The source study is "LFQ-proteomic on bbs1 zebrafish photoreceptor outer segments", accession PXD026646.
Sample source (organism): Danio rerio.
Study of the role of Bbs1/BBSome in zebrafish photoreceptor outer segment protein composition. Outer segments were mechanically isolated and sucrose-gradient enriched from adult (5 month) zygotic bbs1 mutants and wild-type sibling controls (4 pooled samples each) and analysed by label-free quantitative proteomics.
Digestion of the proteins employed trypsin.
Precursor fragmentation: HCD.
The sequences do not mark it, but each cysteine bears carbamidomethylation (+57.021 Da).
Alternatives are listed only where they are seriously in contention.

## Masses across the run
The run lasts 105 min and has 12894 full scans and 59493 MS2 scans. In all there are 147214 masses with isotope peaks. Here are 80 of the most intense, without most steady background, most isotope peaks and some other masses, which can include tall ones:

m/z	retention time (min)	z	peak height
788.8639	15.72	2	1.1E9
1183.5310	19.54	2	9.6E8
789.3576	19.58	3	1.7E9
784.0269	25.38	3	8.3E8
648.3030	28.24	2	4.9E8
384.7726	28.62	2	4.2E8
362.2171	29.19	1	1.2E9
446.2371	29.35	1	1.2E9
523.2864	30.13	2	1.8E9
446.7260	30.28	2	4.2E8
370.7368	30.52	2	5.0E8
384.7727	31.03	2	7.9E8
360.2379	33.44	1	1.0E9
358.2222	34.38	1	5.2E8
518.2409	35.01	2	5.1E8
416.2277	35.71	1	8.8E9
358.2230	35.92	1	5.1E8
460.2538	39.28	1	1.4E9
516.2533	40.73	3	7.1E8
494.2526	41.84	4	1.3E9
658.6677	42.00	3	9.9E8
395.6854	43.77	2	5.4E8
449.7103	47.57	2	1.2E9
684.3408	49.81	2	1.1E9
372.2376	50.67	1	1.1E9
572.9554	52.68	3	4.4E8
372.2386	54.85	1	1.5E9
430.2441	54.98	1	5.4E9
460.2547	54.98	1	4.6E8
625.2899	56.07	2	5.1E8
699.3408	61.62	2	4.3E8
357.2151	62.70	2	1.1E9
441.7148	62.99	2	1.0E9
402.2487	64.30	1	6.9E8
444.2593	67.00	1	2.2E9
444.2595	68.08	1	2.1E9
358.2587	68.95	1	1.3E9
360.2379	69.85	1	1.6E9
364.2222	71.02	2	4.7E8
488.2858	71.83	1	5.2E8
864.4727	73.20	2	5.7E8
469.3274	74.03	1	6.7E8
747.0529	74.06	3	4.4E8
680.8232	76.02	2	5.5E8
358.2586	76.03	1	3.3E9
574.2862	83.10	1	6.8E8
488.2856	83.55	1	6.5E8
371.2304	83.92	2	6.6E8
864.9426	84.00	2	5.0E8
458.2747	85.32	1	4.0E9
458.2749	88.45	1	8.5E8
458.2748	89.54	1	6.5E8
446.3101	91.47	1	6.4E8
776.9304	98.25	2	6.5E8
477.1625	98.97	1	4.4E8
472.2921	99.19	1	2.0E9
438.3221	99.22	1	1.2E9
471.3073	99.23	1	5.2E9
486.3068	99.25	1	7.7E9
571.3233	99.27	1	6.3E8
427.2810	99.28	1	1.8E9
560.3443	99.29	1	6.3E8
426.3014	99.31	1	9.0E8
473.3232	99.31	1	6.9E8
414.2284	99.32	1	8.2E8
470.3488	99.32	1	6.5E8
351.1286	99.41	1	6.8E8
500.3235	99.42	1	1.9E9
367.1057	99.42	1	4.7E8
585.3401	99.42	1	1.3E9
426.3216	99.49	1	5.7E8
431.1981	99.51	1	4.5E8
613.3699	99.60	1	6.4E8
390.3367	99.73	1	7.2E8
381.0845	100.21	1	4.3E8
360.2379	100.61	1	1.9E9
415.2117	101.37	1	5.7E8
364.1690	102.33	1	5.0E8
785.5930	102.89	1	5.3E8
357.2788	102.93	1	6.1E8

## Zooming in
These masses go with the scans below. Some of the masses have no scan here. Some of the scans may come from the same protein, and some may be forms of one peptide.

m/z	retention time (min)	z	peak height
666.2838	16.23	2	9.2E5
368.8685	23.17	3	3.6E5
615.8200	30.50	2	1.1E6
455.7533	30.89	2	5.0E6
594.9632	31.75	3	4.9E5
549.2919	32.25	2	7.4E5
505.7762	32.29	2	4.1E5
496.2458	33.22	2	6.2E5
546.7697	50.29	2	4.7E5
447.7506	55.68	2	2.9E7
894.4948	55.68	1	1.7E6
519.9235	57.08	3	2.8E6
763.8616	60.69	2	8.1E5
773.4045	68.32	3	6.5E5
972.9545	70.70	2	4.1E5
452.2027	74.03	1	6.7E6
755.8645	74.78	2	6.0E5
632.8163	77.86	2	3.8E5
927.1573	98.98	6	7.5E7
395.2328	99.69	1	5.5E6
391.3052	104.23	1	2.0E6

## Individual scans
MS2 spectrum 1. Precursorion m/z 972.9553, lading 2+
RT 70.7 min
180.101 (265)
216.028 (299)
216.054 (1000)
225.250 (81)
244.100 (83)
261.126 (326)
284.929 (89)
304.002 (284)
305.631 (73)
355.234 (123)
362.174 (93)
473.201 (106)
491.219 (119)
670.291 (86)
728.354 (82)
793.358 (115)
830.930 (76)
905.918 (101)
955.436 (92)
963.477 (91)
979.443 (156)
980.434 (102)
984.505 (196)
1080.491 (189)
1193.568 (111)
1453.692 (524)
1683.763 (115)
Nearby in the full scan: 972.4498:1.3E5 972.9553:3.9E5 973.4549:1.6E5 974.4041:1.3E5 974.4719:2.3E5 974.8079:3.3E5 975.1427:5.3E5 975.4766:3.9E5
Fragment ions: 261.126 is b2 | 362.174 is b3 | 473.201 is b4-H2O | 491.219 is b4 | 793.358 is y6 | 979.443 is y7 | 1080.491 is y8 | 1193.568 is y9 | 1453.692 is y11 | 1683.763 is y13
Hits:
  LM[+15.9949]TEPYLTWCQQTTR isolated at M+1 | 99%

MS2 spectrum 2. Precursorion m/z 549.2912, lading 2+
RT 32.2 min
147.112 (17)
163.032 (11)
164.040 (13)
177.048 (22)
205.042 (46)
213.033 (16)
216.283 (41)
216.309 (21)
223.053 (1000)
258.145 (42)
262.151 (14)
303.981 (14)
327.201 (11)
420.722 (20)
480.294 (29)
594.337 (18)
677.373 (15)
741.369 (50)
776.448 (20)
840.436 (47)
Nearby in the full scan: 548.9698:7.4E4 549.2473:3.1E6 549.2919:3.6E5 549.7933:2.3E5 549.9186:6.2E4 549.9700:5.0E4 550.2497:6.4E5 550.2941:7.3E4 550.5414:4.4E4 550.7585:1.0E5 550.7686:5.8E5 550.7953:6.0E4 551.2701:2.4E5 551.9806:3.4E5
Fragment ions: 147.112 is y1 | 258.145 is b3 | 420.722 is y7^2 | 480.294 is y4 | 594.337 is y5 | 677.373 is y6-CH4SO | 741.369 is y6 | 840.436 is y7
Hits:
  SGIVM[+15.9949]NPHVK | 99%

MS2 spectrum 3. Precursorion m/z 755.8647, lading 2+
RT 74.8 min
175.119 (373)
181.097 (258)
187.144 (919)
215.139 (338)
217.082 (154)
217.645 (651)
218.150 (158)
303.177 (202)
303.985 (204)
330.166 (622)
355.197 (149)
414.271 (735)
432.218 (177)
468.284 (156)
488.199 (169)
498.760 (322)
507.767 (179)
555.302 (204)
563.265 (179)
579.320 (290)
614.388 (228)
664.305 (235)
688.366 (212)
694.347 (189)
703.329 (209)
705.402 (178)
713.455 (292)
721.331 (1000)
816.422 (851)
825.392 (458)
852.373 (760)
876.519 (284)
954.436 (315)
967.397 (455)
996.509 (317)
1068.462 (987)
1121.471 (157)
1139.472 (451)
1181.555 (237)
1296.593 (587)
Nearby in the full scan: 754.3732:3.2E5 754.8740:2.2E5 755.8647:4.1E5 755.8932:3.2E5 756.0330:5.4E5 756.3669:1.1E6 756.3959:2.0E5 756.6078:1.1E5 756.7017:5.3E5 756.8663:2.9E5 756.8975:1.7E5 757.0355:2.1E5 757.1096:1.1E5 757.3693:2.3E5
Fragment ions: 175.119 is y1 | 187.144 is a2 | 215.139 is b2 | 303.177 is y2 | 330.166 is b3 | 579.320 is y4 | 694.347 is y5 | 825.392 is y6 | 954.436 is y7 | 1181.555 is y9 | 1296.593 is y10
Hits:
  TLDLNEMDYIQR | 99%
Likely interfering peptide: VGDTDFYVTVPVAK, charge 2, m/z 755.89; its peaks: 218.150 is y2 | 414.271 is y4 | 488.199 is b5 | 614.388 is y6 | 713.455 is y7 | 876.519 is y8

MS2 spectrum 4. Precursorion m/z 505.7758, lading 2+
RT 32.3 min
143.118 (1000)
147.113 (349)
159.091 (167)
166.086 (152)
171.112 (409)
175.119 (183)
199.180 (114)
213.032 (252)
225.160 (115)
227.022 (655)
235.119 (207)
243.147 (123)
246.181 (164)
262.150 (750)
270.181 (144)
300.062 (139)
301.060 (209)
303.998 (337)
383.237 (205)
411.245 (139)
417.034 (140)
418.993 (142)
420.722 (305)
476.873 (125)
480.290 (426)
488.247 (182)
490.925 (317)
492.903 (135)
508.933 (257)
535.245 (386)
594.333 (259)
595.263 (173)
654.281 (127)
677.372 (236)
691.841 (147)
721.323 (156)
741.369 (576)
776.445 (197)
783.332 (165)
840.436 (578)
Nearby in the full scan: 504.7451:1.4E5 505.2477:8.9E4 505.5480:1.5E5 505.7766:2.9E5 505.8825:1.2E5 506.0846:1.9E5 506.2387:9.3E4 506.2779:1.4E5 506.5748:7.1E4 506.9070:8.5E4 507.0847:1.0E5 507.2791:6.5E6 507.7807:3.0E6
Against scan 2, this peptide measures about 87.03 Da lighter. Recurring here: scan 2's y1, y4, y5, y6, y7 and y7^2. Moved by the same mass: that scan's b3 to 171.112 (b2 here).
Fragment ions: 143.118 is a2 | 147.113 is y1 | 171.112 is b2 | 235.119 is PH internal | 246.181 is y2 | 270.181 is b3 | 383.237 is y3 | 420.722 is y7^2 | 480.290 is y4 | 594.333 is y5 | 677.372 is y6-CH4SO | 741.369 is y6 | 840.436 is y7
Hits:
  GIVM[+15.9949]NPHVK | 99%

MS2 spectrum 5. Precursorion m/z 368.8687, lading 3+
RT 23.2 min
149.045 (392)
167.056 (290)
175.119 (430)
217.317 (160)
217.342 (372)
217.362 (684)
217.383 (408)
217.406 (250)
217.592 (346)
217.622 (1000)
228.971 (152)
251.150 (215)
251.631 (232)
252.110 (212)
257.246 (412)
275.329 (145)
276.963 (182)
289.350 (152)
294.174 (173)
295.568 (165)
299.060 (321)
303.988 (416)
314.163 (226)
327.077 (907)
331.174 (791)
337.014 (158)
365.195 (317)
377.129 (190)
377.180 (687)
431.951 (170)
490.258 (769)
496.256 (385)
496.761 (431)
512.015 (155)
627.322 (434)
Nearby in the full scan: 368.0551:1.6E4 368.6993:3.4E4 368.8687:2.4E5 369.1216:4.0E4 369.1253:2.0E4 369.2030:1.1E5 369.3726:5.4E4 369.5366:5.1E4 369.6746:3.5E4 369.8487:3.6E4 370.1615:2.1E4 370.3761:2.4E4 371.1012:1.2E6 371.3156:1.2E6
Fragment ions: 175.119 is y1 | 251.150 is b2 | 314.163 is y5^2 | 331.174 is y8^3 | 365.195 is b3 | 377.180 is y3 | 490.258 is y4 | 496.256 is y8^2 | 496.761 is y8^2 iso1 | 627.322 is y5
Hits:
  IHNIHLSDR | 99%

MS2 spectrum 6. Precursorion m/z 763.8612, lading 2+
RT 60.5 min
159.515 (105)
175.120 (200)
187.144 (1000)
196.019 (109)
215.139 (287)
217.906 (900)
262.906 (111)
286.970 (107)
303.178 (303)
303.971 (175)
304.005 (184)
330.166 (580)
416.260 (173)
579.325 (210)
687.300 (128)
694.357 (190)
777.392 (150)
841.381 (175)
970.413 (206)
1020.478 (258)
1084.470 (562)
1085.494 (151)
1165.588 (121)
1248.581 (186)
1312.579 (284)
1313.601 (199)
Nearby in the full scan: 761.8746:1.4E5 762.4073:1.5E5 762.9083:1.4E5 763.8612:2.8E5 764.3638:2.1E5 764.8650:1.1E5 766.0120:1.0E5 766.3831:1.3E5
Compared with scan 3, this peptide measures about 15.99 Da heavier. Shared peaks include scan 3's b2, b3, y1, y2, y4 and y5. Moved by the same mass: that scan's y6 to 841.381, y7 to 970.413, y10 to 1312.579.
Fragment ions: 175.120 is y1 | 187.144 is a2 | 215.139 is b2 | 303.178 is y2 | 330.166 is b3 | 416.260 is y3 | 579.325 is y4 | 694.357 is y5 | 777.392 is y6-CH4SO | 841.381 is y6 | 970.413 is y7 | 1020.478 is y8-CH4SO | 1084.470 is y8 | 1248.581 is y10-CH4SO | 1312.579 is y10
Hits:
  TLDLNEM[+15.9949]DYIQR | 99%

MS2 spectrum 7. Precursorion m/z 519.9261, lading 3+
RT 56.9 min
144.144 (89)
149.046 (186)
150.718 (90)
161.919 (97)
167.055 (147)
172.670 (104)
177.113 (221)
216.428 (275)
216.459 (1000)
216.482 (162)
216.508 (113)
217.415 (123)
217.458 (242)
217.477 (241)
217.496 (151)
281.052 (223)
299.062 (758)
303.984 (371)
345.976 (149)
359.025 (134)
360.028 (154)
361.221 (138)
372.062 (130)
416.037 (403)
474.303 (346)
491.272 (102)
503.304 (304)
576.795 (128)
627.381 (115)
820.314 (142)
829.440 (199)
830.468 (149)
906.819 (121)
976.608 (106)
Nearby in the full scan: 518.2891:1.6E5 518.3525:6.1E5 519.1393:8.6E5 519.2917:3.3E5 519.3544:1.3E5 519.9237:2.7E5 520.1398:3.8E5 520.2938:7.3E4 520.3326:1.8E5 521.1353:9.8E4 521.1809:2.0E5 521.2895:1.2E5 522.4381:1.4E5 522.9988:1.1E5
Fragment ions: -
Hits: unidentified

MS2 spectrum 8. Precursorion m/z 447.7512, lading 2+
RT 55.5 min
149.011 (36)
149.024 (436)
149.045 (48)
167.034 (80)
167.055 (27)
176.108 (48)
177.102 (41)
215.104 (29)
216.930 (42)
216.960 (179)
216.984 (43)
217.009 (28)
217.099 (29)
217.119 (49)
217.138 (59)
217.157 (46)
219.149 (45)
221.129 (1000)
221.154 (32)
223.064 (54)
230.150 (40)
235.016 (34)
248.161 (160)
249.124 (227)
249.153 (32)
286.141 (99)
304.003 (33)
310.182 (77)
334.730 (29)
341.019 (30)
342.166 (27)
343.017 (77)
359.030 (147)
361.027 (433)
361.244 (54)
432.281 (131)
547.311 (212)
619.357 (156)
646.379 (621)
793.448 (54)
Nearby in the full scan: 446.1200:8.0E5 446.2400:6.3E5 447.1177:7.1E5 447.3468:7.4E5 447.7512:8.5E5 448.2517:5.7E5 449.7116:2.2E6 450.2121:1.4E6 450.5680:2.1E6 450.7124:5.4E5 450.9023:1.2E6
Fragment ions: 215.104 is VD internal | 221.129 is a2 | 230.150 is y2-H2O | 248.161 is y2 | 249.124 is b2 | 286.141 is VDA internal | 361.244 is y3 | 432.281 is y4 | 547.311 is y5 | 646.379 is y6 | 793.448 is y7
Hits:
  TFVDALTK | 99%

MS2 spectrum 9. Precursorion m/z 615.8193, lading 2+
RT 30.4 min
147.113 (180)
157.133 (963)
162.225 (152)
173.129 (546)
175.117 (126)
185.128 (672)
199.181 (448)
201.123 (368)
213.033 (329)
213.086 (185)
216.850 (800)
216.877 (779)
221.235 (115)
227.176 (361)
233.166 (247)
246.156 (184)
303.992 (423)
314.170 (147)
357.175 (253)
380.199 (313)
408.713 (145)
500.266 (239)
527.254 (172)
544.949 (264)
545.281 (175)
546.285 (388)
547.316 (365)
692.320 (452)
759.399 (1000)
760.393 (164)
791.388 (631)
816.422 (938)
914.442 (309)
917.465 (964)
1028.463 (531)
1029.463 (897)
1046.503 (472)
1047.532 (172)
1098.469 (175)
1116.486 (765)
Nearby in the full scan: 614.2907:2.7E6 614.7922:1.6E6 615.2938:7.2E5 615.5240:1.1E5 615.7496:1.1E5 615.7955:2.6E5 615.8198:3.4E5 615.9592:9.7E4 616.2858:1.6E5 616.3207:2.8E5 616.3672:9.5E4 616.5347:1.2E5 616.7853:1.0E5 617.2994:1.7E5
Fragment ions: 157.133 is a2 | 175.117 is y1 | 185.128 is b2 | 246.156 is y2 | 314.170 is b3 | 380.199 is y7^2 | 408.713 is y8^2 | 547.316 is y5 | 759.399 is y7 | 816.422 is y8 | 917.465 is y9 | 1046.503 is y10
Hits:
  ALETGPDTTVAR | 99%

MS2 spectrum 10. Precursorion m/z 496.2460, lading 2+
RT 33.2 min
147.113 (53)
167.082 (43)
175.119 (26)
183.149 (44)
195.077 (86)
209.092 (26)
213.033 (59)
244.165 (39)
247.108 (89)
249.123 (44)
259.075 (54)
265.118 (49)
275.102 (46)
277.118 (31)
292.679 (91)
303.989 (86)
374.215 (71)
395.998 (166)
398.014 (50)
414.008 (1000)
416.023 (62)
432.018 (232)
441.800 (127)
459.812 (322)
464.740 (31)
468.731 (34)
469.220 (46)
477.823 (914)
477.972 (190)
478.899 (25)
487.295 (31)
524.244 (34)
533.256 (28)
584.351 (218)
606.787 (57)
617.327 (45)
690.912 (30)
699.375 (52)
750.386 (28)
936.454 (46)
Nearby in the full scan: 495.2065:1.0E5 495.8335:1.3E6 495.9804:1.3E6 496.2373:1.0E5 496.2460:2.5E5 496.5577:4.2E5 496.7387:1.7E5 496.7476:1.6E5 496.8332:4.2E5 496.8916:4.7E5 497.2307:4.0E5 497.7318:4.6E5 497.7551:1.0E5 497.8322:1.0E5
Fragment ions: 175.119 is y1 | 265.118 is a2 | 275.102 is b2-H2O | 292.679 is y5^2 | 374.215 is y3 | 487.295 is y4 | 584.351 is y5 | 699.375 is y6
Hits:
  EYDPIQAR | 85%

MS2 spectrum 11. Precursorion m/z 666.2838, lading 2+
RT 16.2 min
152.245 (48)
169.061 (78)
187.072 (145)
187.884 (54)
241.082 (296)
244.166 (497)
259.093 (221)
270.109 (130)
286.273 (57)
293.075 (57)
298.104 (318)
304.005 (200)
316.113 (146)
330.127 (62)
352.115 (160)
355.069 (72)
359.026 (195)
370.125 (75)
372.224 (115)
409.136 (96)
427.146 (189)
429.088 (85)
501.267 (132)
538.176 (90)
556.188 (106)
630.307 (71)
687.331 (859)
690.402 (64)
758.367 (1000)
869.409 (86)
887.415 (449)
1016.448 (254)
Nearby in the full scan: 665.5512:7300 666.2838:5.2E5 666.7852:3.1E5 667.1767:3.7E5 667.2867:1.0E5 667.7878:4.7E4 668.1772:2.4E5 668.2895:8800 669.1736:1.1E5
Fragment ions: 169.061 is b2-H2O | 187.072 is b2 | 241.082 is EE-H2O internal | 244.166 is y2 | 259.093 is EE internal | 298.104 is b3-H2O | 316.113 is b3 | 330.127 is EEA internal | 372.224 is y3 | 427.146 is b4-H2O | 501.267 is y4 | 556.188 is b5-H2O | 630.307 is y5 | 687.331 is y6 | 758.367 is y7 | 887.415 is y8 | 1016.448 is y9
Hits:
  EGEEEAGEEQPK | 99%

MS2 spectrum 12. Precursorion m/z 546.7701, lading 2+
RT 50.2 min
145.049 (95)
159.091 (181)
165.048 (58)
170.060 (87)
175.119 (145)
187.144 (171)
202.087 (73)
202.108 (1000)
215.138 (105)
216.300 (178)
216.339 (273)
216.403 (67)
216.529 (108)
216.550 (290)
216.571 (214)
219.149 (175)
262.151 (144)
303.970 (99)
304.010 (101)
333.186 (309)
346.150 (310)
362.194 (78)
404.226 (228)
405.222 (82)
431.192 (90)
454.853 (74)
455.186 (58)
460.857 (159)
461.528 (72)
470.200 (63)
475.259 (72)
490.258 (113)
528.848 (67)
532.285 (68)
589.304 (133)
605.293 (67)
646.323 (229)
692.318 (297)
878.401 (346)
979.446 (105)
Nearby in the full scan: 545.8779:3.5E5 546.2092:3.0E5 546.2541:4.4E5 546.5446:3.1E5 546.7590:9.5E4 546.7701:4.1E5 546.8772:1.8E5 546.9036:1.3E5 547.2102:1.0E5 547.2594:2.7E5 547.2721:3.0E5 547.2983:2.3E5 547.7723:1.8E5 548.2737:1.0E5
Fragment ions: 159.091 is immonium W | 175.119 is y1 | 187.144 is a2 | 215.138 is b2 | 262.151 is y2 | 431.192 is y7-NH3^2 | 490.258 is y4 | 605.293 is y5 | 692.318 is y6 | 878.401 is y7 | 979.446 is y8
Hits:
  ITWSDVESR | 99%

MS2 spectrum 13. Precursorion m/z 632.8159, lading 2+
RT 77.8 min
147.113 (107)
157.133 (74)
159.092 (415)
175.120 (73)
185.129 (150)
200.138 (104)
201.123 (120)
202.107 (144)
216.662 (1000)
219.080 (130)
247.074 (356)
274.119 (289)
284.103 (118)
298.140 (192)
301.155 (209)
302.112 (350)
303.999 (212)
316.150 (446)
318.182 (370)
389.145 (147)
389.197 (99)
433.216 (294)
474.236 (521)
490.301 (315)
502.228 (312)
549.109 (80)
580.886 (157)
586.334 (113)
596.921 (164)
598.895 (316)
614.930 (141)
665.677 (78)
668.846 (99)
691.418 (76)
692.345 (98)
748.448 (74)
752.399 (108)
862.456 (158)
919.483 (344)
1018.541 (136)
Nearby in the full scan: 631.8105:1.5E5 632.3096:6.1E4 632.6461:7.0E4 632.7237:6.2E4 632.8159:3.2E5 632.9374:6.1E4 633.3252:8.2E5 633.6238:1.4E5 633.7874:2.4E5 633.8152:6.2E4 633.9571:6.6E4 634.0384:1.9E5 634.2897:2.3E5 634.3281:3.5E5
Fragment ions: 147.113 is y1 | 219.080 is a2 | 247.074 is b2 | 490.301 is y4 | 862.456 is y8 | 919.483 is y9 | 1018.541 is y10
Hits:
  MDVGGLSDPFVK | 90%

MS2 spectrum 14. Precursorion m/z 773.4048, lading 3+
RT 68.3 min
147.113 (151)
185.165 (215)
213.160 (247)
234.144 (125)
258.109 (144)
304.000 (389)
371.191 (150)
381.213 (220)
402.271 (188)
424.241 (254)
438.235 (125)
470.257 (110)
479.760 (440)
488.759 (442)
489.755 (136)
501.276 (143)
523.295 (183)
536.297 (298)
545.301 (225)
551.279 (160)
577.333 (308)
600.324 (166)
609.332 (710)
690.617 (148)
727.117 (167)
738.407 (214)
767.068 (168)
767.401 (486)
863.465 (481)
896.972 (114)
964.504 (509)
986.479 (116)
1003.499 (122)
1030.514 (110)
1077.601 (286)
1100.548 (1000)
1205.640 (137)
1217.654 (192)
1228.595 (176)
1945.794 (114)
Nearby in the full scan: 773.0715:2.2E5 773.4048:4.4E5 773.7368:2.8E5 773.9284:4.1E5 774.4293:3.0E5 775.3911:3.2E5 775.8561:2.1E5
Fragment ions: 147.113 is y1 | 258.109 is DAA internal | 371.191 is DAAL internal | 402.271 is y4 | 438.235 is b7^2 | 479.760 is b8-H2O^2 | 488.759 is b8^2 | 536.297 is b9-H2O^2 | 545.301 is b9^2 | 600.324 is b10-H2O^2 | 609.332 is b10^2 | 738.407 is b6 | 767.068 is p-H2O^3 | 767.401 is p-NH3^3 | 986.479 is y9-NH3 | 1003.499 is y9 | 1100.548 is y10 | 1217.654 is b10 | 1228.595 is y11
Hits:
  RPVAQWHTLQPEEEVDAALK isolated at M+1 | 90%

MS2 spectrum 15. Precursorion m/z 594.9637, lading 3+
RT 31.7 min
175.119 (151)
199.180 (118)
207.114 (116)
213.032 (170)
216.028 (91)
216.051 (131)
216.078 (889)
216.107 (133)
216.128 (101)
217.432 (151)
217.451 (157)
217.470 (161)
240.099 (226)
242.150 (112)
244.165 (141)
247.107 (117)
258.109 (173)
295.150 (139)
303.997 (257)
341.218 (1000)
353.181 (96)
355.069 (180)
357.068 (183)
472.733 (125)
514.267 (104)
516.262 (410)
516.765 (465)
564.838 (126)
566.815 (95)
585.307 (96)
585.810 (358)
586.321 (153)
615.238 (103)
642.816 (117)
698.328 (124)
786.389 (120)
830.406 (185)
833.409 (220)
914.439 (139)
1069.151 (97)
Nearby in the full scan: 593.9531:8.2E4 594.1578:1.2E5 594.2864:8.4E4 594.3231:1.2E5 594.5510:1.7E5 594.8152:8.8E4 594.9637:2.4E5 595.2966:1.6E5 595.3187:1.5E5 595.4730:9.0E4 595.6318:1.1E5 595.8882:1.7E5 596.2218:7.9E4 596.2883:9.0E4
Fragment ions: 175.119 is y1 | 240.099 is b2-H2O | 258.109 is b2 | 353.181 is b3-H2O | 514.267 is y9^2 | 585.307 is y11^2 | 642.816 is y12^2 | 698.328 is y13-NH3^2 | 786.389 is y7 | 914.439 is y8
Hits:
  EQLQDAALQNTHTASR | 90%

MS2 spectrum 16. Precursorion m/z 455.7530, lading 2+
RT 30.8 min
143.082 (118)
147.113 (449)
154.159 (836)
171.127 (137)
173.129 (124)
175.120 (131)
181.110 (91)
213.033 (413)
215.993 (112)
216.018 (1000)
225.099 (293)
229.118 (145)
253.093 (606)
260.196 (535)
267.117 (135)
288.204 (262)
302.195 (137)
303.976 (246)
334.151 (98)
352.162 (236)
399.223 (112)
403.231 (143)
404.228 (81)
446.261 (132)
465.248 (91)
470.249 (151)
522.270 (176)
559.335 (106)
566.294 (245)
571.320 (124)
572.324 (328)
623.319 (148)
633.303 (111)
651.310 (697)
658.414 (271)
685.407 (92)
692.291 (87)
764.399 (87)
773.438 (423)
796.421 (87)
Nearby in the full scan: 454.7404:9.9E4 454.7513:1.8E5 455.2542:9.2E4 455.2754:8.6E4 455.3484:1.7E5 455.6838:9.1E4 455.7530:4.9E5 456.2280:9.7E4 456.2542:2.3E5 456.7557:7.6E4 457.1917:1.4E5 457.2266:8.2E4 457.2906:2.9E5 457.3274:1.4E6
Fragment ions: 147.113 is y1 | 225.099 is a2 | 253.093 is b2 | 260.196 is y2 | 334.151 is b3-H2O | 352.162 is b3 | 399.223 is VIGE internal | 446.261 is y4 | 465.248 is b4 | 522.270 is b5 | 623.319 is a6 | 633.303 is b6-H2O | 651.310 is b6 | 658.414 is y6 | 764.399 is b7 | 773.438 is y7
Hits:
  HDVIGEIK | 99%

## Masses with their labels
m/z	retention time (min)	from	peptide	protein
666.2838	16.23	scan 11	EGEEEAGEEQPK	syt5a
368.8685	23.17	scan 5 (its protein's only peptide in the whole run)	IHNIHLSDR	coa1 (rests on one peptide)
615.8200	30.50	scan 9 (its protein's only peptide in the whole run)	ALETGPDTTVAR	coa7 (rests on one peptide)
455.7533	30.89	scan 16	HDVIGEIK	syt5a
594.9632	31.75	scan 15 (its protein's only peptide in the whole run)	EQLQDAALQNTHTASR	ghitm (rests on one peptide)
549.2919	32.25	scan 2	SGIVM[+15.9949]NPHVK	atp5po
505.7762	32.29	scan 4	GIVM[+15.9949]NPHVK	atp5po
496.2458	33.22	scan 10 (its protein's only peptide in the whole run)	EYDPIQAR	mapre3a (rests on one peptide)
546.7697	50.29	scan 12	ITWSDVESR	sdr39u1
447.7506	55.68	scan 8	TFVDALTK	atp5po
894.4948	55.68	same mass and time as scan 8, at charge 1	TFVDALTK	atp5po
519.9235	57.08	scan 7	not assigned	-
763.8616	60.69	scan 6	TLDLNEM[+15.9949]DYIQR	kgd4
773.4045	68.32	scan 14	RPVAQWHTLQPEEEVDAALK isolated at M+1	syt5a
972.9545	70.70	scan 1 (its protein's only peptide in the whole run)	LM[+15.9949]TEPYLTWCQQTTR isolated at M+1	apooa (rests on one peptide)
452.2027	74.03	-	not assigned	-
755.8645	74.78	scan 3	TLDLNEMDYIQR	kgd4
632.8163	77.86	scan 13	MDVGGLSDPFVK	syt5a
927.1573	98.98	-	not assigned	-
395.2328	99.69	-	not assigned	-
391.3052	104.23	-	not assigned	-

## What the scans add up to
- Scans 2, 4 and 8: 3 peptides of ATP synthase peripheral stalk subunit OSCP, mitochondrial (atp5po, Q6DRD1). These scans cover residues 72-81 and 88-95 of its 209 residues.
- Scans 11, 13, 14 and 16: 4 peptides of Synaptotagmin Va (syt5a, A0A8M1NEH4). These scans cover residues 108-119, 225-232, 290-301 and 387-406 of its 410 residues.